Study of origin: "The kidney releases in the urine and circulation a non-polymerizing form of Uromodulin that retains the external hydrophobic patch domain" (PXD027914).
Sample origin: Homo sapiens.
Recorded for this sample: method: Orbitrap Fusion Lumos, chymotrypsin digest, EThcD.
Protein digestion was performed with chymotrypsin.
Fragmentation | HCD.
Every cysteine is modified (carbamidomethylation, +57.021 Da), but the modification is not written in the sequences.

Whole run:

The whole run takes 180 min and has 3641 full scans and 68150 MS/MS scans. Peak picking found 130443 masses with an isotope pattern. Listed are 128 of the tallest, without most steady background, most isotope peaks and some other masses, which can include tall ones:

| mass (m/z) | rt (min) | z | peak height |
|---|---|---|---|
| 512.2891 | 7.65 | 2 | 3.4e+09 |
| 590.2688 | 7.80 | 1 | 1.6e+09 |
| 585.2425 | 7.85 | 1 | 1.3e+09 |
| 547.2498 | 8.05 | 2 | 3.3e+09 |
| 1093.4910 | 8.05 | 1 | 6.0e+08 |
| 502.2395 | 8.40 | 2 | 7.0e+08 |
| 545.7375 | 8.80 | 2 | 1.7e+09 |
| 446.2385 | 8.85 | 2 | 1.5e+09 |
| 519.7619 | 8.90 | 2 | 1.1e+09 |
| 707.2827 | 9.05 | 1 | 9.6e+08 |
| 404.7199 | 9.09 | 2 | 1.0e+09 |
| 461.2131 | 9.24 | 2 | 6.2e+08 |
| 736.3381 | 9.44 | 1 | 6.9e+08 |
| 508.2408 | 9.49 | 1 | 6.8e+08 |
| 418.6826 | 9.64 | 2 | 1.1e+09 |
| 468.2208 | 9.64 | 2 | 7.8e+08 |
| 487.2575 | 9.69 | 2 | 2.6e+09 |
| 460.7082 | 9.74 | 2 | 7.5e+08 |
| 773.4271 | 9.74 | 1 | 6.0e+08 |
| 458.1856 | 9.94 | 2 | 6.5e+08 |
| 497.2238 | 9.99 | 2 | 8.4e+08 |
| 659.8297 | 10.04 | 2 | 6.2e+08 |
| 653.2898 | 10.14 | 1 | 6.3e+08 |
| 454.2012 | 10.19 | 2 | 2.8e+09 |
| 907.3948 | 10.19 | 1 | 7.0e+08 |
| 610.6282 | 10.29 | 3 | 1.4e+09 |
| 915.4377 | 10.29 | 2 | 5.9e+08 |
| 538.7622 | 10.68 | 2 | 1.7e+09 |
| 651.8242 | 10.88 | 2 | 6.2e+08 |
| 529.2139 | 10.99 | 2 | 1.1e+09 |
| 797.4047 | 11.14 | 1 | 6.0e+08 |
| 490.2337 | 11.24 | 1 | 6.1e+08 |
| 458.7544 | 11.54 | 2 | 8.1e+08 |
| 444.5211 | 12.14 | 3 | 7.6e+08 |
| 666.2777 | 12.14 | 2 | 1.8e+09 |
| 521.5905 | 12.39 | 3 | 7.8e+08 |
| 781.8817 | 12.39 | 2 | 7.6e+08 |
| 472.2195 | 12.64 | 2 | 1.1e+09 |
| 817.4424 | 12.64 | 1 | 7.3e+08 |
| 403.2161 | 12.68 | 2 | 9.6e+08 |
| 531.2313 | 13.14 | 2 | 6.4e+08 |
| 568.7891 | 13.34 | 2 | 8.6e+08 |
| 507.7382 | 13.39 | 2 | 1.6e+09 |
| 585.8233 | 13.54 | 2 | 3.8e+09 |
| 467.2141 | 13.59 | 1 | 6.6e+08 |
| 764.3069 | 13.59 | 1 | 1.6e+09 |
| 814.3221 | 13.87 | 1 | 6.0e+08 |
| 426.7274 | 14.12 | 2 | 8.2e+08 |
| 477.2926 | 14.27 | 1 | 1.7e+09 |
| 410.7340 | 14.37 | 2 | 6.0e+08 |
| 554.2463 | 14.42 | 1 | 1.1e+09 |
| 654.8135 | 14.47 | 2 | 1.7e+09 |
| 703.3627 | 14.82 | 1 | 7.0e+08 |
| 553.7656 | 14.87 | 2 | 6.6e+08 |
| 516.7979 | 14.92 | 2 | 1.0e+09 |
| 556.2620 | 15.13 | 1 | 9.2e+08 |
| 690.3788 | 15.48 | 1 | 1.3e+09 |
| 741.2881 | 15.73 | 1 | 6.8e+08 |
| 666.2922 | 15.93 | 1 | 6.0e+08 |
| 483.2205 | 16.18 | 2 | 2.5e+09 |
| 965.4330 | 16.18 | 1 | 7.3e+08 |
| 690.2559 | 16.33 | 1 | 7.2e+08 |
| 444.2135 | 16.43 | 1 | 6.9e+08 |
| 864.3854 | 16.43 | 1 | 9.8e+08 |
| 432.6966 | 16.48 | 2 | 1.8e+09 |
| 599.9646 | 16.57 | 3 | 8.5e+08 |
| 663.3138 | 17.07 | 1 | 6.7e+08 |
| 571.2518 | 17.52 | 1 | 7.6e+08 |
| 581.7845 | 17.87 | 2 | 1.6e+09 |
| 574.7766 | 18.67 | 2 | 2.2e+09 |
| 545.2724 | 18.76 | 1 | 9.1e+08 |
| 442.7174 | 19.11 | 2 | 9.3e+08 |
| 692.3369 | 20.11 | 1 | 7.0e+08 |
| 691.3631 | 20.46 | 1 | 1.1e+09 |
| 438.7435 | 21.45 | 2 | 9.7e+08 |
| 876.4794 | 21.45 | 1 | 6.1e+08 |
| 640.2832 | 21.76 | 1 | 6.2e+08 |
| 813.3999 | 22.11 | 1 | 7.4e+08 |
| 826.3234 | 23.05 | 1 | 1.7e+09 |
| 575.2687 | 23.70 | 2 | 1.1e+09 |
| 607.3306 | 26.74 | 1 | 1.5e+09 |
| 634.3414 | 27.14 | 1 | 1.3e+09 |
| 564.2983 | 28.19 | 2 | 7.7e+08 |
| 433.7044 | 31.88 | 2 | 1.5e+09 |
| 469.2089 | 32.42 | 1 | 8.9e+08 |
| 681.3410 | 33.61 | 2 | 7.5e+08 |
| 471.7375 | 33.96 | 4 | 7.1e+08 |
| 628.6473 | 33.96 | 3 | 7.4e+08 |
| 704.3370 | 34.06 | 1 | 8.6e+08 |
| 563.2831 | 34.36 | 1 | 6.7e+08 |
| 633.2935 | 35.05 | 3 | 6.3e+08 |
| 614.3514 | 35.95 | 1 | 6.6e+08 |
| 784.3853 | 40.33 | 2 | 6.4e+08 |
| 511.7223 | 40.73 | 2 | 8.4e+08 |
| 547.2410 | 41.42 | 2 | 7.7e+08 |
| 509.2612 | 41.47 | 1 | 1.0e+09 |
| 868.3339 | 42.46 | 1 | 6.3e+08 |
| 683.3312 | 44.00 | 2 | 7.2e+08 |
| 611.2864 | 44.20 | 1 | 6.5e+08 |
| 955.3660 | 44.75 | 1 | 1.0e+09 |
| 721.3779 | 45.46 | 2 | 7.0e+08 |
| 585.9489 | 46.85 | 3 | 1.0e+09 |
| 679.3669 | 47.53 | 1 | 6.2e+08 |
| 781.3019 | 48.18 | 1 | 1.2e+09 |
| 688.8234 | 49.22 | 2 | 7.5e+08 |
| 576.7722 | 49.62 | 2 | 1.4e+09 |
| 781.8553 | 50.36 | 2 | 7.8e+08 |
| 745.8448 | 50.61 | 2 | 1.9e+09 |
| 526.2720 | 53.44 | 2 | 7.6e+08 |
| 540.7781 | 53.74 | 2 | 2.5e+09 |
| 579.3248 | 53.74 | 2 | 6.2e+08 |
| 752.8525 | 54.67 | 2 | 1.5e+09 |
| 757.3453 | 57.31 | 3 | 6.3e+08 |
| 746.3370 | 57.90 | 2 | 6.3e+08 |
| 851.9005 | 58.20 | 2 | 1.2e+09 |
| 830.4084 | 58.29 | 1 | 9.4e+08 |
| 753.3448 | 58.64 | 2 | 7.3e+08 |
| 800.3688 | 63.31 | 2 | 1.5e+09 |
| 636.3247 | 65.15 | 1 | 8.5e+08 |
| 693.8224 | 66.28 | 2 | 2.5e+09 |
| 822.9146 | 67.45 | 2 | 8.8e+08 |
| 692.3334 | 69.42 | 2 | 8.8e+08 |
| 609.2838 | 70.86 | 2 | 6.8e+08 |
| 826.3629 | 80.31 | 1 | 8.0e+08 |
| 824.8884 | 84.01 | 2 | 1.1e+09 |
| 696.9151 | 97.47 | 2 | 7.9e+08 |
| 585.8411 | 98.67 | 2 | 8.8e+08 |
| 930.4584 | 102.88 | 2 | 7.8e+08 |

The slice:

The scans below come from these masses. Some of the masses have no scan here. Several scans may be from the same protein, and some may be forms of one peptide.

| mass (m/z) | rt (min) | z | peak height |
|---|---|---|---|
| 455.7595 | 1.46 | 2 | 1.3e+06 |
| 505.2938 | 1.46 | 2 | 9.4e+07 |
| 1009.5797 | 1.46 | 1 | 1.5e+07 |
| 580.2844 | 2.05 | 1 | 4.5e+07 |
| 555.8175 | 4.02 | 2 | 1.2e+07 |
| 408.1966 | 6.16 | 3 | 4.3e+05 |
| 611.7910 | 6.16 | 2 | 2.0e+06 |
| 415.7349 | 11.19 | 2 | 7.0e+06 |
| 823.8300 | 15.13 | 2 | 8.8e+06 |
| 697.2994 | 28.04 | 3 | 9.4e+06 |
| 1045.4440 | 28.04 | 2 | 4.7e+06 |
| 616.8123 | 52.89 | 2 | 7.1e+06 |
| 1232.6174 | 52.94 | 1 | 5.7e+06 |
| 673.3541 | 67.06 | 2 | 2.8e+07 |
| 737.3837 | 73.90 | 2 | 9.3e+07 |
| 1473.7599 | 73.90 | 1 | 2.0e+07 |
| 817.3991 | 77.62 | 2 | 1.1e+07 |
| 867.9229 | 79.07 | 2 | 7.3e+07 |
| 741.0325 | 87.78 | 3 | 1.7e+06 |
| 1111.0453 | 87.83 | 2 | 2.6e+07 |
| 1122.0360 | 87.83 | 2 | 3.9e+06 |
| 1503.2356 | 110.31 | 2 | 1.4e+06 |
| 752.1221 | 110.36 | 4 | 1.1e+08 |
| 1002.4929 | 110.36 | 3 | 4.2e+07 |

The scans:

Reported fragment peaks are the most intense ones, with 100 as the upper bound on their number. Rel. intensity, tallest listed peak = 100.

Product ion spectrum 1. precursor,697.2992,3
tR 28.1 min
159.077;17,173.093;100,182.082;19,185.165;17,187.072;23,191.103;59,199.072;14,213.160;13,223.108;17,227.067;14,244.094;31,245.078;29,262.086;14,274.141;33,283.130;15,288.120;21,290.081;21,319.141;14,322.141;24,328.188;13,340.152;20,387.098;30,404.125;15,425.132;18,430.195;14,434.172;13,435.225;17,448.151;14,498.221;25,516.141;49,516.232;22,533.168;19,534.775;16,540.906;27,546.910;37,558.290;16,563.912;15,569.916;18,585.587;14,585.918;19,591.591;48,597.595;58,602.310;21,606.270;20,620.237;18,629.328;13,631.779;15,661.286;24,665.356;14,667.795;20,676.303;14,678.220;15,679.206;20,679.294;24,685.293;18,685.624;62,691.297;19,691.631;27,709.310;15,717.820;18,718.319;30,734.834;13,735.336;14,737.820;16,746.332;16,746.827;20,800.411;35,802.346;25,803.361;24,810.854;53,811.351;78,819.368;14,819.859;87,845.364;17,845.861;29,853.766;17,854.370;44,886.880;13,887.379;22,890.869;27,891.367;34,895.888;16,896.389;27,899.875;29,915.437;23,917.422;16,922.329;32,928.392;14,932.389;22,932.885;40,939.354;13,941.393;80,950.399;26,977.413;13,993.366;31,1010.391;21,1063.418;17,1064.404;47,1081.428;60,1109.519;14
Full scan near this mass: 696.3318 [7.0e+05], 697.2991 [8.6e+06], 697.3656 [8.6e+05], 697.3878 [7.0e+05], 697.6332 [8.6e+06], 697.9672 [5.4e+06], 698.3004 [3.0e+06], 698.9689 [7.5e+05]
Marked peaks: 191.103 [y2 +AT]; 244.094 [b2 +QD]; 404.125 [b3 +C]; 533.168 [b4 +E]; 939.354 [b7 +YKD]; 1010.391 [b8 +A]; 1081.428 [b9 +A]; 676.303 [b12²⁺ +KAA]; 819.859 [b15²⁺ +TGE]; 899.875 [b16²⁺ +C]; 950.399 [b17²⁺ +T]; 173.093 [y2-H2O]; 274.141 [y3-H2O]; 434.172 [y4-H2O]; 620.237 [y6-H2O]; 227.067 [b2-NH3]; 387.098 [b3-NH3]; 516.141 [b4-NH3]; 678.220 [b5-H2O]; 679.206 [b5-NH3]; 922.329 [b7-NH3]; 993.366 [b8-NH3]; 1063.418 [b9-H2O]; 1064.404 [b9-NH3]; 631.779 [b11-H2O²⁺]; 667.795 [b12-NH3²⁺]; 717.820 [b13-H2O²⁺]; 718.319 [b13-NH3²⁺]; 746.332 [b14-H2O²⁺]; 746.827 [b14-NH3²⁺]; 810.854 [b15-H2O²⁺]; 811.351 [b15-NH3²⁺]; 890.869 [b16-H2O²⁺]; 891.367 [b16-NH3²⁺]; 941.393 [b17-H2O²⁺]; 977.413 [b18-NH3²⁺]; 691.297 [p-H2O³⁺]; 691.631 [p-NH3³⁺]; 159.077 [TG internal]; 187.072 [DA internal]; 262.086 [CT internal]; 288.120 [TGE internal]; 290.081 [CE internal]; 448.151 [TGEC internal]
Best candidate: QDCEYKDAAKAATGECTAT (confident)

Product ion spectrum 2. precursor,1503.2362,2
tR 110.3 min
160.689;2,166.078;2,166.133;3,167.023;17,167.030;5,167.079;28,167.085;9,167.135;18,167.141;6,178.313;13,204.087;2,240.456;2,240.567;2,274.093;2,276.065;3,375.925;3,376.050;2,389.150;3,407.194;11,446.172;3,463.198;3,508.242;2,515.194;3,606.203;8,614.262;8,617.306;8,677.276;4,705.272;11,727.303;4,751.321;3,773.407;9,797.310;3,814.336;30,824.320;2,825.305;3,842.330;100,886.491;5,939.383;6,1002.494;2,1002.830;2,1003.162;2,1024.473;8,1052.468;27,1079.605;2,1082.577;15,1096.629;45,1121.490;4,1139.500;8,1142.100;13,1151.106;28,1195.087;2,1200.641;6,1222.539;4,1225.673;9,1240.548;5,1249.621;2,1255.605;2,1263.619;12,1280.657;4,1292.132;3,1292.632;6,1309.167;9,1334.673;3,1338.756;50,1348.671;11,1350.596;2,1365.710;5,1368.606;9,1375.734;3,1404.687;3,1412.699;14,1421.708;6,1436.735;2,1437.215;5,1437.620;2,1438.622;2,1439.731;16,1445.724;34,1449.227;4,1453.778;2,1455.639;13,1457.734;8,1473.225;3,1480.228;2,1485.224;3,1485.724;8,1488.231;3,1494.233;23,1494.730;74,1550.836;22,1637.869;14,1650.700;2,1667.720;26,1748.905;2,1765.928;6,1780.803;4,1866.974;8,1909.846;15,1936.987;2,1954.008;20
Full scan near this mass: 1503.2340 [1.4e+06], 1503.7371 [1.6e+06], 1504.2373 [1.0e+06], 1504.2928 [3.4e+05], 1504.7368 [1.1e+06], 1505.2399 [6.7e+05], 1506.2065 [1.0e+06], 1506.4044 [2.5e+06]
Marked peaks: 617.306 [y5]; 773.407 [y6 +R]; 886.491 [y7 +L]; 1096.629 [y9 +PI]; 1225.673 [y10 +E]; 1338.756 [y11 +L]; 1453.778 [y12 +D]; 1550.836 [y13 +P]; 1637.869 [y14 +S]; 1765.928 [y15 +Q]; 1866.974 [y16 +T]; 1954.008 [y17 +S]; 1082.577 [y19²⁺ +PI]; 1151.106 [y20²⁺ +H]; 1200.641 [y21²⁺ +V]; 1280.657 [y22²⁺ +C]; 1309.167 [y23²⁺ +G]; 1365.710 [y24²⁺ +L]; 1445.724 [y25²⁺ +C]; 276.065 [b2 +DC]; 389.150 [b3 +L]; 446.172 [b4 +G]; 606.203 [b5 +C]; 705.272 [b6 +V]; 842.330 [b7 +H]; 939.383 [b8 +P]; 1052.468 [b9 +I]; 1139.500 [b10 +S]; 1240.548 [b11 +T]; 1368.606 [b12 +Q]; 1455.639 [b13 +S]; 1667.720 [b15 +PD]; 1780.803 [b16 +L]; 1909.846 [b17 +E]; 1195.087 [b21²⁺]; 1263.619 [b22²⁺ +H]; 1292.132 [b23²⁺ +G]; 1348.671 [b24²⁺ +I]; 1412.699 [b25²⁺ +Q]; 1079.605 [y9-NH3]; 1748.905 [y15-NH3]; 1936.987 [y17-NH3]; 1142.100 [y20-H2O²⁺]; 1437.215 [y25-NH3²⁺]; 824.320 [b7-H2O]; 1121.490 [b10-H2O]; 1222.539 [b11-H2O]; 1350.596 [b12-H2O]; 1437.620 [b13-H2O]; 1438.622 [b13-NH3]; 1650.700 [b15-NH3]; 677.276 [a6]; 814.336 [a7]; 1024.473 [a9]; 1494.233 [p-H2O²⁺]; 1494.730 [p-NH3²⁺]; 1292.632 [b23²⁺ isotope]
Best candidate: DCLGCVHPISTQSPDLEPILRHGIQY (confident)

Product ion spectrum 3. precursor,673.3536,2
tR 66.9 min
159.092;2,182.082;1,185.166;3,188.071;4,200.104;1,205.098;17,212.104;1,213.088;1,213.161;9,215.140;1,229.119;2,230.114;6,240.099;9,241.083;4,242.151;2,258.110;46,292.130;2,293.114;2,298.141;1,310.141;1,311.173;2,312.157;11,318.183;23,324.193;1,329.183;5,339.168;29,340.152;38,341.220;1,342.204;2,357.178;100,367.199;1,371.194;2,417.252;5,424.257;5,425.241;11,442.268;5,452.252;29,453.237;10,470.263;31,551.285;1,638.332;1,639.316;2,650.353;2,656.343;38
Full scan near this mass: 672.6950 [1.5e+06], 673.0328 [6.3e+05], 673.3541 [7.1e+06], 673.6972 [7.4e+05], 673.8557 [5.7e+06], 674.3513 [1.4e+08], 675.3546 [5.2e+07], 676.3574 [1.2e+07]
Marked peaks: 182.082 [y1 +Y]; 310.141 [y2 +Q]; 215.140 [b2 +IT]; 292.130 [y2-H2O]; 293.114 [y2-NH3]; 551.285 [b6-H2O]
Best candidate: ITPAEGPVVTAQY (possible)

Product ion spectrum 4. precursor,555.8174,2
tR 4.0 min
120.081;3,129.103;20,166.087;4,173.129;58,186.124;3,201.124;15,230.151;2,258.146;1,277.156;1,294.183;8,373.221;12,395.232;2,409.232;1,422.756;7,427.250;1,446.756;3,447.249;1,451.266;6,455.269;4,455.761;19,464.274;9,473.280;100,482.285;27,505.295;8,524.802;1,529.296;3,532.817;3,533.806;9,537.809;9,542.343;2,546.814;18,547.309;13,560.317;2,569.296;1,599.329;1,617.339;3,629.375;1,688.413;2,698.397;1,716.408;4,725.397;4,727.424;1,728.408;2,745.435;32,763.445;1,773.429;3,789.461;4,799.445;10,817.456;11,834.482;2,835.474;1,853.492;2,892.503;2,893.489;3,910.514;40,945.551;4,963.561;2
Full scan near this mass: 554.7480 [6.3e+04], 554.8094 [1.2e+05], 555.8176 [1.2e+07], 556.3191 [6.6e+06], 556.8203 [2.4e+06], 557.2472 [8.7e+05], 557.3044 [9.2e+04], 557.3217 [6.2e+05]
Marked peaks: 166.087 [y1 +F]; 294.183 [y2 +K]; 395.232 [y3 +T]; 569.296 [y5 +SS]; 725.397 [y6 +R]; 853.492 [y7 +K]; 427.250 [y7²⁺]; 910.514 [y8 +G]; 455.761 [y8²⁺]; 505.295 [y9²⁺ +V]; 201.124 [b2 +TV]; 258.146 [b3 +G]; 542.343 [b5 +KR]; 629.375 [b6 +S]; 716.408 [b7 +S]; 817.456 [b8 +T]; 409.232 [b8²⁺]; 945.551 [b9 +K]; 473.280 [b9²⁺]; 277.156 [y2-NH3]; 835.474 [y7-H2O]; 892.503 [y8-H2O]; 893.489 [y8-NH3]; 446.756 [y8-H2O²⁺]; 447.249 [y8-NH3²⁺]; 698.397 [b7-H2O]; 799.445 [b8-H2O]; 464.274 [b9-H2O²⁺]; 173.129 [a2]; 230.151 [a3]; 688.413 [a7]; 789.461 [a8]; 546.814 [p-H2O²⁺]; 547.309 [p-NH3²⁺]; 186.124 [GK internal]; 120.081 [F immonium]
Best candidate: TVGKRSSTKF (confident)

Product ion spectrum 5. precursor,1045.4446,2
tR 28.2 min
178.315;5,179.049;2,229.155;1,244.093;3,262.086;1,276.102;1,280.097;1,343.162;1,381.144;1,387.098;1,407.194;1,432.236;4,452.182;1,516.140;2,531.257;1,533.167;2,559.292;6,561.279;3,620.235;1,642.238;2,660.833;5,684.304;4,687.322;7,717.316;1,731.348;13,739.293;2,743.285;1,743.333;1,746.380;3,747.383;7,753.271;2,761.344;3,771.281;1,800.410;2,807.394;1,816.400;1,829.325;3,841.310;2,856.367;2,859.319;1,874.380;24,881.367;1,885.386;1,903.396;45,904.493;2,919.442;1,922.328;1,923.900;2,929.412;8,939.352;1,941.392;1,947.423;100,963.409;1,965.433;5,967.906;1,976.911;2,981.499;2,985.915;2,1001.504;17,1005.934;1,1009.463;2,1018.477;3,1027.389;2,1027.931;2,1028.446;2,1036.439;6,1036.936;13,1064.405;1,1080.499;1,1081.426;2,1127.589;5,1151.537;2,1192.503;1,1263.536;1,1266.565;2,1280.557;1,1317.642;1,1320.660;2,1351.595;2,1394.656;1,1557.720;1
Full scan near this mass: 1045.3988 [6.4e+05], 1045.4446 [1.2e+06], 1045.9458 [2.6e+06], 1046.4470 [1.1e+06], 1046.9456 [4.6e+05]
Same neutral mass as scan 1, in a different charge state and at about the same time. Recurring here: that scan's b2, b4, b7 and b9.
Marked peaks: 452.182 [y4]; 739.293 [y7 +TGE]; 881.367 [y9 +AA]; 1009.463 [y10 +K]; 1080.499 [y11 +A]; 1151.537 [y12 +A]; 1266.565 [y13 +D]; 1394.656 [y14 +K]; 1557.720 [y15 +Y]; 923.900 [y17²⁺ +CE]; 244.093 [b2 +QD]; 533.167 [b4 +CE]; 939.352 [b7 +YKD]; 1081.426 [b9 +AA]; 1280.557 [b11 +KA]; 1351.595 [b12 +A]; 985.915 [b18²⁺]; 620.235 [y6-H2O]; 387.098 [b3-NH3]; 516.140 [b4-NH3]; 922.328 [b7-NH3]; 1064.405 [b9-NH3]; 1192.503 [b10-NH3]; 1263.536 [b11-NH3]; 941.392 [b17-H2O²⁺]; 976.911 [b18-H2O²⁺]; 1036.439 [p-H2O²⁺]; 1036.936 [p-NH3²⁺]
Best candidate: QDCEYKDAAKAATGECTAT (confident)

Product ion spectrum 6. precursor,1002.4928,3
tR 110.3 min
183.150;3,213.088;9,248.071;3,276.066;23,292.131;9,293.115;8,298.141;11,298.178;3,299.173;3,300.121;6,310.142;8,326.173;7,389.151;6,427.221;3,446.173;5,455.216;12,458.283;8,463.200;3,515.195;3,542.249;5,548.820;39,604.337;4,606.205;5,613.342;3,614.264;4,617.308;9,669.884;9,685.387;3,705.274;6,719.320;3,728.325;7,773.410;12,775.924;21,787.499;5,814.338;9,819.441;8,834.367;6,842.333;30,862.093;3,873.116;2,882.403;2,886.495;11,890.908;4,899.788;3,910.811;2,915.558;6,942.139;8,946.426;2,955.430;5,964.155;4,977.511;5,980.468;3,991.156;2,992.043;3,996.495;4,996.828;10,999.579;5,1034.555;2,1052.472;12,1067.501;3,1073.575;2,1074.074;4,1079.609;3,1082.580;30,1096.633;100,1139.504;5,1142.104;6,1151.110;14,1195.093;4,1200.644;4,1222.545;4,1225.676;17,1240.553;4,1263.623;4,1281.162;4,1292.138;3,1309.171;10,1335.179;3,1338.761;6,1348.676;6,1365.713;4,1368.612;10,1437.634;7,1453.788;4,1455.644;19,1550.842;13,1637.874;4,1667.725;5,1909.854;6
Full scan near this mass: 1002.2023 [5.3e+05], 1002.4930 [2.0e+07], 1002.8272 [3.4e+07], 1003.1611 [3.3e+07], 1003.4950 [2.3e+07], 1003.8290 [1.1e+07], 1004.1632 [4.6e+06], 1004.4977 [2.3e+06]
Same neutral mass as scan 2, at another charge and at about the same time. Shared peaks include scan 2's y12, y13, y14, y19²⁺, y20²⁺, y21²⁺, y23²⁺ and y24²⁺.
Marked peaks: 310.142 [y2 +QY]; 617.308 [y5 +HGI]; 773.410 [y6 +R]; 886.495 [y7 +L]; 999.579 [y8 +I]; 1096.633 [y9 +P]; 548.820 [y9²⁺]; 1225.676 [y10 +E]; 613.342 [y10²⁺]; 1338.761 [y11 +L]; 669.884 [y11²⁺]; 1453.788 [y12 +D]; 1550.842 [y13 +P]; 775.924 [y13²⁺]; 1637.874 [y14 +S]; 819.441 [y14²⁺]; 977.511 [y17²⁺ +STQ]; 1082.580 [y19²⁺ +PI]; 1151.110 [y20²⁺ +H]; 1200.644 [y21²⁺ +V]; 1309.171 [y23²⁺ +GC]; 873.116 [y23³⁺]; 1365.713 [y24²⁺ +L]; 910.811 [y24³⁺]; 964.155 [y25³⁺ +C]; 276.066 [b2 +DC]; 389.151 [b3 +L]; 446.173 [b4 +G]; 606.205 [b5 +C]; 705.274 [b6 +V]; 842.333 [b7 +H]; 1052.472 [b9 +PI]; 1139.504 [b10 +S]; 1240.553 [b11 +T]; 1368.612 [b12 +Q]; 1455.644 [b13 +S]; 728.325 [b13²⁺]; 1667.725 [b15 +PD]; 834.367 [b15²⁺]; 890.908 [b16²⁺ +L]; 1909.854 [b17 +E]; 955.430 [b17²⁺]; 1195.093 [b21²⁺]; 1263.623 [b22²⁺ +H]; 1292.138 [b23²⁺ +G]; 1348.676 [b24²⁺ +I]; 292.131 [y2-H2O]; 293.115 [y2-NH3]; 1079.609 [y9-NH3]; 604.337 [y10-H2O²⁺]; 1073.575 [y19-H2O²⁺]; 1074.074 [y19-NH3²⁺]; 1142.104 [y20-H2O²⁺]; 1222.545 [b11-H2O]; 1437.634 [b13-H2O]; 719.320 [b13-H2O²⁺]; 882.403 [b16-NH3²⁺]; 946.426 [b17-H2O²⁺]; 248.071 [a2]; 814.338 [a7]; 996.495 [p-H2O³⁺]; 996.828 [p-NH3³⁺]; 213.088 [PD internal]; 298.178 [PIS internal]; 299.173 [GIQ internal]; 300.121 [SPD internal]; 326.173 [PDL internal]; 455.216 [PDLE internal]
Best candidate: DCLGCVHPISTQSPDLEPILRHGIQY (confident)

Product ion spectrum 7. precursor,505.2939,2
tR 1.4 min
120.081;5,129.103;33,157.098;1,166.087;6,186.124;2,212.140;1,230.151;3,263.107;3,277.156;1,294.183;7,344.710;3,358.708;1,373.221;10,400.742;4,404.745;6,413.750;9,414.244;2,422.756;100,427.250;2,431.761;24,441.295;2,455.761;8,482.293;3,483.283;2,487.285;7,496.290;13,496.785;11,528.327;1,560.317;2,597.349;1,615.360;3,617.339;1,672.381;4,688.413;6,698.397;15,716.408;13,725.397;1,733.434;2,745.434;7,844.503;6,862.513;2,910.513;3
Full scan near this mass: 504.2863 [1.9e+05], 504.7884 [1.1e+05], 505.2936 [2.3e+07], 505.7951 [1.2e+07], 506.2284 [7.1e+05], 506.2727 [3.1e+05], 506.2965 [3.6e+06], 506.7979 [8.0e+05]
Against scan 4, the neutral mass is about 101.05 Da lighter. Recurring here: that scan's y1, y2, y6, y7²⁺, y8 and y8²⁺. Moved by the same mass: that scan's b3 to 157.098 (b2 here), b5 to 441.295 (b4 here), b6 to 528.327 (b5 here), b7 to 615.360 (b6 here), b8 to 716.408 (b7 here).
Marked peaks: 166.087 [y1 +F]; 294.183 [y2 +K]; 725.397 [y6]; 427.250 [y7²⁺ +K]; 910.513 [y8 +G]; 455.761 [y8²⁺]; 157.098 [b2 +VG]; 441.295 [b4 +KR]; 528.327 [b5 +S]; 615.360 [b6 +S]; 716.408 [b7 +T]; 358.708 [b7²⁺]; 844.503 [b8 +K]; 422.756 [b8²⁺]; 277.156 [y2-NH3]; 597.349 [b6-H2O]; 698.397 [b7-H2O]; 413.750 [b8-H2O²⁺]; 414.244 [b8-NH3²⁺]; 129.103 [a2]; 688.413 [a7]; 496.290 [p-H2O²⁺]; 496.785 [p-NH3²⁺]; 186.124 [GK internal]; 212.140 [TK-H2O internal]; 230.151 [TK internal]; 120.081 [F immonium]
Best candidate: VGKRSSTKF (confident)

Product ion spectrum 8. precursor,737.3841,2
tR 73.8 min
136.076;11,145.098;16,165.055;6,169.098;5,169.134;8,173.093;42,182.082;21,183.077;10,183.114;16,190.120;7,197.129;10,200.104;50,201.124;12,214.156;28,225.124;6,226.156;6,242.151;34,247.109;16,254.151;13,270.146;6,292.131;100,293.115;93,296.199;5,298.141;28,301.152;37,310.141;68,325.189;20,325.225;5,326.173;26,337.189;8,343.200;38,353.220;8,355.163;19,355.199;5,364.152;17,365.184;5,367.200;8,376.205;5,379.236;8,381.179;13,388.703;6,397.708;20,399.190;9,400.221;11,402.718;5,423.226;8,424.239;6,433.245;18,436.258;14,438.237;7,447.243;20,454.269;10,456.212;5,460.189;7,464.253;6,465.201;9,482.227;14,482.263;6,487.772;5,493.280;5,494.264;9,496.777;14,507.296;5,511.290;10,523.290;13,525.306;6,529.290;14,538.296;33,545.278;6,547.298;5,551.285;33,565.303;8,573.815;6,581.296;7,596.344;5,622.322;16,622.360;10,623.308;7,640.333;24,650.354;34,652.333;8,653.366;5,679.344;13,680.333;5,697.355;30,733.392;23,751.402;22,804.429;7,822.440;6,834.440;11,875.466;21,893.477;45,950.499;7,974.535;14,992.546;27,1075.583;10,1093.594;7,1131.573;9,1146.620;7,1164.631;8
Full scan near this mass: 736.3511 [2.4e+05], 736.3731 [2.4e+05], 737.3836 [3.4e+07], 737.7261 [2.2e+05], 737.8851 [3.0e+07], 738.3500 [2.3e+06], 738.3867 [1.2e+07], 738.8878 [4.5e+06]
Marked peaks: 182.082 [y1 +Y]; 310.141 [y2 +Q]; 381.179 [y3 +A]; 482.227 [y4 +T]; 581.296 [y5 +V]; 834.440 [y8 +GPV]; 1131.573 [y11 +PAE]; 242.151 [b2 +QI]; 343.200 [b3 +T]; 511.290 [b5 +PA]; 640.333 [b6 +E]; 697.355 [b7 +G]; 893.477 [b9 +PV]; 992.546 [b10 +V]; 1093.594 [b11 +T]; 1164.631 [b12 +A]; 292.131 [y2-H2O]; 293.115 [y2-NH3]; 364.152 [y3-NH3]; 465.201 [y4-NH3]; 225.124 [b2-NH3]; 325.189 [b3-H2O]; 326.173 [b3-NH3]; 423.226 [b4-NH3]; 493.280 [b5-H2O]; 494.264 [b5-NH3]; 622.322 [b6-H2O]; 623.308 [b6-NH3]; 679.344 [b7-H2O]; 680.333 [b7-NH3]; 875.466 [b9-H2O]; 974.535 [b10-H2O]; 1075.583 [b11-H2O]; 1146.620 [b12-H2O]; 214.156 [a2]; 145.098 [TA-CO internal]; 169.098 [PA internal]; 169.134 [PV-CO internal]; 173.093 [TA internal]; 183.114 [VT-H2O internal]; 197.129 [PV internal]; 200.104 [AQ internal]; 201.124 [VT internal]; 254.151 [GPV internal]; 270.146 [TPA internal]; 296.199 [PVV internal]; 298.141 [PAE internal]; 301.152 [TAQ internal]; 353.220 [GPVV internal]; 355.163 [PAEG internal]; 399.190 [TPAE internal]; 400.221 [VTAQ internal]; 551.285 [PAEGPV internal]; 596.344 [PVVTAQ internal]; 136.076 [Y immonium]
Best candidate: QITPAEGPVVTAQY (confident)

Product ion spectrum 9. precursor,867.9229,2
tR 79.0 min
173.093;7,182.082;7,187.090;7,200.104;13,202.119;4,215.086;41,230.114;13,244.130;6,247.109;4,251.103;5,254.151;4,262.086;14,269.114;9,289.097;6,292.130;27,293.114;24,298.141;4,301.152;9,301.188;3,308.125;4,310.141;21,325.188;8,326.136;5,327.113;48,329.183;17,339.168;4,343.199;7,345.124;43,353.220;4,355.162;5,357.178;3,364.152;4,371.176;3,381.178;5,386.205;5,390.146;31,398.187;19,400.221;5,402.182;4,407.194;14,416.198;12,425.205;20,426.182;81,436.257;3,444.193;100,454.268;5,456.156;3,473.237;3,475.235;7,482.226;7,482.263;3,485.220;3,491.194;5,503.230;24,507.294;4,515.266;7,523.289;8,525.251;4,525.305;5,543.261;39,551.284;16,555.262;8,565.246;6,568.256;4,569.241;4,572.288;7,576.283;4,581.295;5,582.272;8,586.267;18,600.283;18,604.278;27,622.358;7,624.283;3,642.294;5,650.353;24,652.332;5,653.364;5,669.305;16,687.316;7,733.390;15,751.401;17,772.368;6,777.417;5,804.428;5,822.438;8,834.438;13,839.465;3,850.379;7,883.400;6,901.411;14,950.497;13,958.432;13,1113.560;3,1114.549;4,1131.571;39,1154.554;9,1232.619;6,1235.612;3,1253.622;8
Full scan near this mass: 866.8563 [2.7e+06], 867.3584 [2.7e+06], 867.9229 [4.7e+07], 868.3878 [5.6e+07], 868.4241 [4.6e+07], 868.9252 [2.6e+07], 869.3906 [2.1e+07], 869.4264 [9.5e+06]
Compared with scan 8, this peptide measures about 261.08 Da heavier. Shared peaks include that scan's y1, y2, y3, y4, y5, y8 and y11. Moved by the same mass: that scan's b2 to 503.230 (b4 here), b3 to 604.278 (b5 here), b5 to 772.368 (b7 here), b6 to 901.411 (b8 here), b7 to 958.432 (b9 here).
Marked peaks: 182.082 [y1 +Y]; 310.141 [y2 +Q]; 381.178 [y3 +A]; 482.226 [y4 +T]; 581.295 [y5 +V]; 777.417 [y7 +PV]; 834.438 [y8 +G]; 1131.571 [y11 +PAE]; 1232.619 [y12 +T]; 262.086 [b2 +TC]; 390.146 [b3 +Q]; 503.230 [b4 +I]; 604.278 [b5 +T]; 772.368 [b7 +PA]; 901.411 [b8 +E]; 958.432 [b9 +G]; 1154.554 [b11 +PV]; 1253.622 [b12 +V]; 292.130 [y2-H2O]; 293.114 [y2-NH3]; 364.152 [y3-NH3]; 1113.560 [y11-H2O]; 1114.549 [y11-NH3]; 485.220 [b4-H2O]; 586.267 [b5-H2O]; 883.400 [b8-H2O]; 1235.612 [b12-H2O]; 475.235 [a4]; 576.283 [a5]; 254.151 [GPV internal]; 298.141 [PAE internal]; 301.152 [TAQ internal]; 325.188 [QIT-H2O internal]; 343.199 [QIT internal]; 353.220 [GPVV internal]; 355.162 [PAEG internal]; 400.221 [VTAQ internal]; 402.182 [CQI internal]; 551.284 [PAEGPV internal]
Best candidate: TCQITPAEGPVVTAQY (confident)

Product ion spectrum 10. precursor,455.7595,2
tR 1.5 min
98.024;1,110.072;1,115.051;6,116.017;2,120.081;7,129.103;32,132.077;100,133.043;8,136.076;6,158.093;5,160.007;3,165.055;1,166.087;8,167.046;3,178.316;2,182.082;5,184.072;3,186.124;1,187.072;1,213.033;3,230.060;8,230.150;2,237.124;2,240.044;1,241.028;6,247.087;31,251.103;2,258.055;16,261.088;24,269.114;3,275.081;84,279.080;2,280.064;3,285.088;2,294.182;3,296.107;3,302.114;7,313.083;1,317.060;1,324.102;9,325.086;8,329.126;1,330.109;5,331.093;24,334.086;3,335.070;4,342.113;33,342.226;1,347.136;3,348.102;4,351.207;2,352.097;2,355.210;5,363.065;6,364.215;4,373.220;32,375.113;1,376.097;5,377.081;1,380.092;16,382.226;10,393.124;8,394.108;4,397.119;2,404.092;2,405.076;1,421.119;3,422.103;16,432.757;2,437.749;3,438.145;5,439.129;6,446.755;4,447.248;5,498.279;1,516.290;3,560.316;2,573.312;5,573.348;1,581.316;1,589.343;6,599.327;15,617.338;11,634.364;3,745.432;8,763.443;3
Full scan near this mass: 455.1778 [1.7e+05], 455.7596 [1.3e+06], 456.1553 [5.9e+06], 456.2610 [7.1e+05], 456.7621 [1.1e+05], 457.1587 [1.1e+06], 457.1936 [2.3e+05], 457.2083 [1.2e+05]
Compared with scan 7, the neutral mass is about 99.07 Da lighter. The two peak together, so the shorter may have broken off the longer in the ion source. Shared peaks include scan 7's y1 and y2. Moved by the same mass, divided by the ion's charge: that scan's b4 to 342.226 (b3 here), b6 to 516.290 (b5 here), b7 to 617.338 (b6 here), b8 to 745.432 (b7 here), b8²⁺ to 373.220 (b7²⁺ here).
Marked peaks: 166.087 [y1 +F]; 294.182 [y2 +K]; 186.124 [b2 +GK]; 342.226 [b3 +R]; 516.290 [b5 +SS]; 617.338 [b6 +T]; 745.432 [b7 +K]; 373.220 [b7²⁺]; 498.279 [b5-H2O]; 599.327 [b6-H2O]; 364.215 [b7-H2O²⁺]; 589.343 [a6]; 446.755 [p-H2O²⁺]; 447.248 [p-NH3²⁺]; 120.081 [F immonium]
Best candidate: GKRSSTKF (likely)

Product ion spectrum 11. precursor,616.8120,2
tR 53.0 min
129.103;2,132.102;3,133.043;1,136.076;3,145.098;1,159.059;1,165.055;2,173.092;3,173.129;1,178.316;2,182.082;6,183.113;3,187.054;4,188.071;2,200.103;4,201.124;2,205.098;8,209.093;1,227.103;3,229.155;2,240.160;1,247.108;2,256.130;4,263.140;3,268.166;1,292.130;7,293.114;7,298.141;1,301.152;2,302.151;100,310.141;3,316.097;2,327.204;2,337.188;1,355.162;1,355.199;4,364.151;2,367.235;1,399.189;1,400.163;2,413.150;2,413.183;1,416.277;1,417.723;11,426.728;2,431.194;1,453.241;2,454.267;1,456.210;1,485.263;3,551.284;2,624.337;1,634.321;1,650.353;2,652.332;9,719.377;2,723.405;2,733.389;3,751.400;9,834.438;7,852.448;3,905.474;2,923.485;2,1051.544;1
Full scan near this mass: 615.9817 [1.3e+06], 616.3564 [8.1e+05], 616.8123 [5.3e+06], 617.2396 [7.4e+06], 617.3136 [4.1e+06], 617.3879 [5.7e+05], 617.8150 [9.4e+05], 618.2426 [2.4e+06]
Against scan 8, this peptide measures about 241.14 Da lighter. Recurring here: scan 8's y1, y2 and y8. Moved by the same mass: that scan's b6 to 399.189 (b4 here), b7 to 456.210 (b5 here), b9 to 652.332 (b7 here), b10 to 751.400 (b8 here), b11 to 852.448 (b9 here).
Marked peaks: 182.082 [y1 +Y]; 310.141 [y2 +Q]; 834.438 [y8]; 399.189 [b4]; 456.210 [b5 +G]; 652.332 [b7 +PV]; 751.400 [b8 +V]; 852.448 [b9 +T]; 923.485 [b10 +A]; 1051.544 [b11 +Q]; 292.130 [y2-H2O]; 293.114 [y2-NH3]; 364.151 [y3-NH3]; 634.321 [b7-H2O]; 733.389 [b8-H2O]; 905.474 [b10-H2O]; 624.337 [a7]; 723.405 [a8]; 298.141 [PAE internal]; 301.152 [TAQ internal]; 355.162 [PAEG internal]; 551.284 [PAEGPV internal]; 136.076 [Y immonium]
Best candidate: TPAEGPVVTAQY (confident)

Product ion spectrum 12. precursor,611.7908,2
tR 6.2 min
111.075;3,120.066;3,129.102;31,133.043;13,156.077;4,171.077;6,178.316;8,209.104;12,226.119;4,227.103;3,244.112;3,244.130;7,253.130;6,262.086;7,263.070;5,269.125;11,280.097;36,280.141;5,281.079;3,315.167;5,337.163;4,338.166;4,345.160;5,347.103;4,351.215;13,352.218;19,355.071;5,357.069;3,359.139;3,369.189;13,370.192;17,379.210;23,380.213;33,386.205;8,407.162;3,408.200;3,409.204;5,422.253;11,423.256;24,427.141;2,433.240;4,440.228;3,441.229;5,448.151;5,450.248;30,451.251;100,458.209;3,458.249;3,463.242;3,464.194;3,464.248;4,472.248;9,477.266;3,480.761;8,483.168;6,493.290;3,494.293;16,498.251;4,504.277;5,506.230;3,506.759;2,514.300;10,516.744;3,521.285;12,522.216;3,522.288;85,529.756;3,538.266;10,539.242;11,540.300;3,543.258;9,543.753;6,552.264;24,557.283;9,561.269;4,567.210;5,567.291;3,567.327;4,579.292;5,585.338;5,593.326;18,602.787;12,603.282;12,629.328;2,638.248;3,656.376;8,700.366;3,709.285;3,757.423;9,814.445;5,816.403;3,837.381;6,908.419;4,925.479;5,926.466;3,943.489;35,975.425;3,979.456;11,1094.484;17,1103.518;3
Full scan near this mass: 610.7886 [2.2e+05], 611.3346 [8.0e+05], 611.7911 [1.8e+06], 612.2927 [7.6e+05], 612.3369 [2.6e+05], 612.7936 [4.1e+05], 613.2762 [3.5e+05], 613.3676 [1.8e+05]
Marked peaks: 120.066 [y1 +T]; 280.097 [y2 +C]; 567.210 [y5 +TGE]; 638.248 [y6 +A]; 709.285 [y7 +A]; 837.381 [y8 +K]; 908.419 [y9 +A]; 979.456 [y10 +A]; 1094.484 [y11 +D]; 244.130 [b2 +KD]; 315.167 [b3 +A]; 386.205 [b4 +A]; 514.300 [b5 +K]; 585.338 [b6 +A]; 656.376 [b7 +A]; 757.423 [b8 +T]; 814.445 [b9 +G]; 943.489 [b10 +E]; 472.248 [b10²⁺]; 1103.518 [b11 +C]; 552.264 [b11²⁺]; 262.086 [y2-H2O]; 448.151 [y4-H2O]; 226.119 [b2-H2O]; 227.103 [b2-NH3]; 567.327 [b6-H2O]; 925.479 [b10-H2O]; 926.466 [b10-NH3]; 463.242 [b10-H2O²⁺]; 543.258 [b11-H2O²⁺]; 543.753 [b11-NH3²⁺]; 602.787 [p-H2O²⁺]; 603.282 [p-NH3²⁺]; 347.103 [GEC internal]; 133.043 [C(cam) immonium]
Best candidate: KDAAKAATGECT (confident)

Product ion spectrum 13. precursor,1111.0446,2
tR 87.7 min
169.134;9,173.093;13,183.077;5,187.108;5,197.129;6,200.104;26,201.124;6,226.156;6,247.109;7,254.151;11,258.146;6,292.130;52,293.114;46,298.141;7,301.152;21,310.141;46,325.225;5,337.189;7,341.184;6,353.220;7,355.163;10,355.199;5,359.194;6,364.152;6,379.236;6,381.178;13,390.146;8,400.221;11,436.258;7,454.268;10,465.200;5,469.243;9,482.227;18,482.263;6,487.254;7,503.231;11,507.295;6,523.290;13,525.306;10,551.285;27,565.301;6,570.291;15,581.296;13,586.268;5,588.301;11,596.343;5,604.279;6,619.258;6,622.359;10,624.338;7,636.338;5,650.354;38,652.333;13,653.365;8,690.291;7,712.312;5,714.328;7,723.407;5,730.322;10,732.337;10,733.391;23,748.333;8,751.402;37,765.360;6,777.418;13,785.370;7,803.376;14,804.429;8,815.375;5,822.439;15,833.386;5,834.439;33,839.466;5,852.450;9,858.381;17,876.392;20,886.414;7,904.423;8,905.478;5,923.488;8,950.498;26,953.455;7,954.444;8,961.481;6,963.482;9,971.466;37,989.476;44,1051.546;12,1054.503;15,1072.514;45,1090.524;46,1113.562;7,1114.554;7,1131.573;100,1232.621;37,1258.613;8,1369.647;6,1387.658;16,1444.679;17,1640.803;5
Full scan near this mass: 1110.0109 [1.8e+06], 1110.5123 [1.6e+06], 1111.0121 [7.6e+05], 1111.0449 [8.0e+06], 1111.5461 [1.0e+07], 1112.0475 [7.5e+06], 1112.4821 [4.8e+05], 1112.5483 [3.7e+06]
Relative to scan 9, the neutral mass is about 486.24 Da heavier. Recurring here: scan 9's y2, y3, y4, y5, y7, y8, y11 and y12. Moved by the same mass: scan 9's b2 to 748.333 (b7 here), b3 to 876.392 (b8 here), b4 to 989.476 (b9 here), b5 to 1090.524 (b10 here), b7 to 1258.613 (b12 here).
Marked peaks: 310.141 [y2 +QY]; 381.178 [y3 +A]; 482.227 [y4 +T]; 581.296 [y5 +V]; 777.418 [y7 +PV]; 834.439 [y8 +G]; 963.482 [y9 +E]; 1131.573 [y11 +PA]; 1232.621 [y12 +T]; 187.108 [b2 +SV]; 258.146 [b3 +A]; 359.194 [b4 +T]; 487.254 [b5 +Q]; 588.301 [b6 +T]; 748.333 [b7 +C]; 876.392 [b8 +Q]; 989.476 [b9 +I]; 1090.524 [b10 +T]; 1258.613 [b12 +PA]; 1387.658 [b13 +E]; 1444.679 [b14 +G]; 1640.803 [b16 +PV]; 292.130 [y2-H2O]; 293.114 [y2-NH3]; 364.152 [y3-NH3]; 465.200 [y4-NH3]; 1113.562 [y11-H2O]; 1114.554 [y11-NH3]; 341.184 [b4-H2O]; 469.243 [b5-H2O]; 570.291 [b6-H2O]; 730.322 [b7-H2O]; 858.381 [b8-H2O]; 971.466 [b9-H2O]; 1072.514 [b10-H2O]; 1369.647 [b13-H2O]; 961.481 [a9]; 169.134 [PV-CO internal]; 173.093 [AT internal]; 197.129 [PV internal]; 200.104 [AQ internal]; 201.124 [VT internal]; 254.151 [GPV internal]; 298.141 [PAE internal]; 301.152 [ATQ internal]; 353.220 [GPVV internal]; 355.163 [PAEG internal]; 390.146 [QTC internal]; 400.221 [VATQ internal]; 503.231 [TCQI internal]; 551.285 [PAEGPV internal]; 596.343 [PVVTAQ internal]
Best candidate: SVATQTCQITPAEGPVVTAQY (confident)

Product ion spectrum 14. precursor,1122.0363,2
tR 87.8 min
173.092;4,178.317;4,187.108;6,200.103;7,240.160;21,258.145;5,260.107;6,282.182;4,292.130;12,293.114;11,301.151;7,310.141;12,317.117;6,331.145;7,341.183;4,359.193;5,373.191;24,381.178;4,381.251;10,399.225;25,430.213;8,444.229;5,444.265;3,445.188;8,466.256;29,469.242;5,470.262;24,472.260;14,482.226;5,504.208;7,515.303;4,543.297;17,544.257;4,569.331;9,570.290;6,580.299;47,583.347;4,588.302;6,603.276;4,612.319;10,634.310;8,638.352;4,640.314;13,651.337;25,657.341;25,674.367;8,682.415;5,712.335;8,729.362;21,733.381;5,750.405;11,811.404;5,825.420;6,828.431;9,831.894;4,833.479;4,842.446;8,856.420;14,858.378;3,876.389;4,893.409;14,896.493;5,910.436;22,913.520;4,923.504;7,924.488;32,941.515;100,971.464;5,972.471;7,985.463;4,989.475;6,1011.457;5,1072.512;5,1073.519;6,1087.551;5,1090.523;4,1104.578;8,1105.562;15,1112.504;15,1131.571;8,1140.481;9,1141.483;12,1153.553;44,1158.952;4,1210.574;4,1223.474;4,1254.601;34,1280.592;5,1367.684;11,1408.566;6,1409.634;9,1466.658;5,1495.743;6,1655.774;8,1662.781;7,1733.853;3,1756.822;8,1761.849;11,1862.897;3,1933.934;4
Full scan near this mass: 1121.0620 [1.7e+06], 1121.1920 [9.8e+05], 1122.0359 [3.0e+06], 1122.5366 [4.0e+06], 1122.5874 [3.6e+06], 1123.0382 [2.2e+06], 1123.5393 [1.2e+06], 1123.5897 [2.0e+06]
Against scan 13, the neutral mass is about 21.98 Da heavier. Shared peaks include that scan's b4, b6, b8, b9, b10, y2, y3 and y4. Moved by the same mass: that scan's b13 to 1409.634, b14 to 1466.658, b16 to 1662.781, y9 to 985.463, y11 to 1153.553.
Marked peaks: 310.141 [y2 +QY]; 381.178 [y3 +A]; 482.226 [y4 +T]; 985.463 [y9]; 1153.553 [y11 +PA]; 1254.601 [y12 +T]; 1367.684 [y13 +I]; 1495.743 [y14 +Q]; 1655.774 [y15 +C]; 1756.822 [y16 +T]; 187.108 [b2 +SV]; 258.145 [b3 +A]; 359.193 [b4 +T]; 588.302 [b6 +QT]; 876.389 [b8 +CQ]; 989.475 [b9 +I]; 1090.523 [b10 +T]; 1409.634 [b13 +PAE[+21.9819]]; 1466.658 [b14 +G]; 1662.781 [b16 +PV]; 1761.849 [b17 +V]; 1862.897 [b18 +T]; 1933.934 [b19 +A]; 292.130 [y2-H2O]; 293.114 [y2-NH3]; 341.183 [b4-H2O]; 469.242 [b5-H2O]; 570.290 [b6-H2O]; 858.378 [b8-H2O]; 971.464 [b9-H2O]; 1072.512 [b10-H2O]; 1733.853 [a17]; 301.151 [ATQ internal]; 1073.519 [b10-H2O isotope]
Best candidate: SVATQTCQITPAEGPVVTAQY and a sodium ion in place of a proton (+21.982 Da), position not fixed by the fragments (probable)

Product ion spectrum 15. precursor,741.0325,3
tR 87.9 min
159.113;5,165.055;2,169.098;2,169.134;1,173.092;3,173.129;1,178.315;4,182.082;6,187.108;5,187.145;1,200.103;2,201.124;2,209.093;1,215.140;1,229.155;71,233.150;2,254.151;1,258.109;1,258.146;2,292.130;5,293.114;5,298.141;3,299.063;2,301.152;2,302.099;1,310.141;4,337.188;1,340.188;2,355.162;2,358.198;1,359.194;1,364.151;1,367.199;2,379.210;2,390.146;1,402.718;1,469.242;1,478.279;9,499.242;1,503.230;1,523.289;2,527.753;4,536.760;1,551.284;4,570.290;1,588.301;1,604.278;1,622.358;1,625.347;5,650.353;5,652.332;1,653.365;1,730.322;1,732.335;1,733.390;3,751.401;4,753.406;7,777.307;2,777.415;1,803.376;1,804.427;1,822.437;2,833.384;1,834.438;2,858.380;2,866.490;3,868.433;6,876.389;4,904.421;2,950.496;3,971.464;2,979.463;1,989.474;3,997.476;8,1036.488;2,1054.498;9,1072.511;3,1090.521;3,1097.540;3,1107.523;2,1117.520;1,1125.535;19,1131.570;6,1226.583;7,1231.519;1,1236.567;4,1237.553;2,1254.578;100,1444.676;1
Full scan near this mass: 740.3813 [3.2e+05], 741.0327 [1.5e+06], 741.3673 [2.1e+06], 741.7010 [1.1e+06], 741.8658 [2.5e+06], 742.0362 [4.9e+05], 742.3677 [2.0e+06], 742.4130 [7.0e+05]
Same neutral mass as scan 13, at another charge and at about the same time. Shared peaks include that scan's b8, b9, b10, b14, y2, y7, y8 and y11.
Marked peaks: 182.082 [y1 +Y]; 310.141 [y2 +Q]; 777.415 [y7]; 834.438 [y8 +G]; 1131.570 [y11 +PAE]; 187.108 [b2 +SV]; 258.146 [b3 +A]; 359.194 [b4 +T]; 588.301 [b6 +QT]; 876.389 [b8 +CQ]; 989.474 [b9 +I]; 1090.521 [b10 +T]; 1444.676 [b14]; 292.130 [y2-H2O]; 293.114 [y2-NH3]; 364.151 [y3-NH3]; 169.098 [b2-H2O]; 469.242 [b5-H2O]; 570.290 [b6-H2O]; 730.322 [b7-H2O]; 858.380 [b8-H2O]; 971.464 [b9-H2O]; 1072.511 [b10-H2O]; 159.113 [a2]
Best candidate: SVATQTCQITPAEGPVVTAQY (confident)

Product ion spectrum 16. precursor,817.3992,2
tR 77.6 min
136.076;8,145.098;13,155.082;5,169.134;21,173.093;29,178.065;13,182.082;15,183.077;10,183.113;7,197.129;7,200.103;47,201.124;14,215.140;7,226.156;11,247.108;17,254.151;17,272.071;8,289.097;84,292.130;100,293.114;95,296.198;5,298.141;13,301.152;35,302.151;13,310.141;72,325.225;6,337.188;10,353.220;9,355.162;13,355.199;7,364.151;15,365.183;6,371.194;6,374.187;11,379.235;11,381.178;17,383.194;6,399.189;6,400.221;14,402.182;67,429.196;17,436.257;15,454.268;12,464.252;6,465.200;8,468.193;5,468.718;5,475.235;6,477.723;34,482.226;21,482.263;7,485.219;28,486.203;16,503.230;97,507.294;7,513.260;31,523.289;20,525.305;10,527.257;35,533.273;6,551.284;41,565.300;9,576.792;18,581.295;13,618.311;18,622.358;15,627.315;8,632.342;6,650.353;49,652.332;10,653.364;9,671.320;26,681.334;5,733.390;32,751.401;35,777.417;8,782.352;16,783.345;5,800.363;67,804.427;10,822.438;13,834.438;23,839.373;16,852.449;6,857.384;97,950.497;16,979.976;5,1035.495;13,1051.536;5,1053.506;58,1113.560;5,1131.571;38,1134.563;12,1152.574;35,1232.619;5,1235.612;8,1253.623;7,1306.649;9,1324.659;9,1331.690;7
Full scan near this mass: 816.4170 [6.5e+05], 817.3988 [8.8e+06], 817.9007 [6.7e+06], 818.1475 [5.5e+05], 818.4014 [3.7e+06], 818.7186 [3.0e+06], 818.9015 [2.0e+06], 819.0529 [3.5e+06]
Against scan 9, the neutral mass is about 101.05 Da lighter. Recurring here: scan 9's y2, y3, y4, y5, y7, y8, y11 and y12. Moved by the same mass: that scan's b3 to 289.097 (b2 here), b4 to 402.182 (b3 here), b5 to 503.230 (b4 here), b7 to 671.320 (b6 here), b8 to 800.363 (b7 here).
Marked peaks: 182.082 [y1 +Y]; 310.141 [y2 +Q]; 381.178 [y3 +A]; 482.226 [y4 +T]; 581.295 [y5 +V]; 777.417 [y7 +PV]; 834.438 [y8 +G]; 1131.571 [y11 +PAE]; 1232.619 [y12 +T]; 289.097 [b2 +CQ]; 402.182 [b3 +I]; 503.230 [b4 +T]; 671.320 [b6 +PA]; 800.363 [b7 +E]; 857.384 [b8 +G]; 1053.506 [b10 +PV]; 1152.574 [b11 +V]; 1253.623 [b12 +T]; 1324.659 [b13 +A]; 292.130 [y2-H2O]; 293.114 [y2-NH3]; 364.151 [y3-NH3]; 465.200 [y4-NH3]; 1113.560 [y11-H2O]; 272.071 [b2-NH3]; 485.219 [b4-H2O]; 486.203 [b4-NH3]; 782.352 [b7-H2O]; 839.373 [b8-H2O]; 1035.495 [b10-H2O]; 1134.563 [b11-H2O]; 1235.612 [b12-H2O]; 1306.649 [b13-H2O]; 374.187 [a3]; 475.235 [a4]; 145.098 [TA-CO internal]; 155.082 [GP internal]; 169.134 [PV-CO internal]; 173.093 [TA internal]; 183.113 [VT-H2O internal]; 197.129 [PV internal]; 200.103 [AQ internal]; 201.124 [VT internal]; 215.140 [IT internal]; 254.151 [GPV internal]; 296.198 [PVV internal]; 298.141 [PAE internal]; 301.152 [TAQ internal]; 353.220 [GPVV internal]; 355.162 [PAEG internal]; 383.194 [EGPV internal]; 399.189 [TPAE internal]; 400.221 [VTAQ internal]; 551.284 [PAEGPV internal]; 136.076 [Y immonium]
Best candidate: CQITPAEGPVVTAQY (confident)

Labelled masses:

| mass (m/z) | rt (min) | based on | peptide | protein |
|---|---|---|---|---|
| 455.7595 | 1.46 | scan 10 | GKRSSTKF (uncertain) | KNG1, if the peptide is right |
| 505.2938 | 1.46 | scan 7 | VGKRSSTKF | KNG1 |
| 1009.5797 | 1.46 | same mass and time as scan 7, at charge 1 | VGKRSSTKF | KNG1 |
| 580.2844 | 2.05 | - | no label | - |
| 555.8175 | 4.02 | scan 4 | TVGKRSSTKF | KNG1 |
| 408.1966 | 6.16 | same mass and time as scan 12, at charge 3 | KDAAKAATGECT | KNG1 |
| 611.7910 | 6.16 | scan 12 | KDAAKAATGECT | KNG1 |
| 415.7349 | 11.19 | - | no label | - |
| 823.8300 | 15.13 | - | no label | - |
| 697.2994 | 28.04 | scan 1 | QDCEYKDAAKAATGECTAT | KNG1 |
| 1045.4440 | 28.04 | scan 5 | QDCEYKDAAKAATGECTAT | KNG1 |
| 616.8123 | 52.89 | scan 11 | TPAEGPVVTAQY | KNG1 |
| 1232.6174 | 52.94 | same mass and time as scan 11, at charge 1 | TPAEGPVVTAQY | KNG1 |
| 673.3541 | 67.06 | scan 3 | ITPAEGPVVTAQY (only a guess) | KNG1, if the peptide is right |
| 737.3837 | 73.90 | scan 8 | QITPAEGPVVTAQY | KNG1 |
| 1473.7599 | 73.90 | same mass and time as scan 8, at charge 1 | QITPAEGPVVTAQY | KNG1 |
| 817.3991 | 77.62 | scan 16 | CQITPAEGPVVTAQY | KNG1 |
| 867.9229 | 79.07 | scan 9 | TCQITPAEGPVVTAQY | KNG1 |
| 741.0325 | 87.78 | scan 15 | SVATQTCQITPAEGPVVTAQY | KNG1 |
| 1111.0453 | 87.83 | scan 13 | SVATQTCQITPAEGPVVTAQY | KNG1 |
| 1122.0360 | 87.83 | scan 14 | SVATQTCQITPAEGPVVTAQY with a sodium ion in place of a proton (+21.982 Da); the site is not settled | KNG1 |
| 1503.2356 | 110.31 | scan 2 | DCLGCVHPISTQSPDLEPILRHGIQY | KNG1 |
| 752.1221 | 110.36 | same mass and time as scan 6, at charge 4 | DCLGCVHPISTQSPDLEPILRHGIQY | KNG1 |
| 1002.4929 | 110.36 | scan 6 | DCLGCVHPISTQSPDLEPILRHGIQY | KNG1 |

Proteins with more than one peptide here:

- Scans 1, 2, 4, 5, 6, 7, 8, 9, 11, 12, 13, 14, 15 and 16: 10 peptides of Kininogen-1 (KNG1, P01042). These scans cover residues 92-166 of its 644 residues. Scans 3 and 10 may belong here too.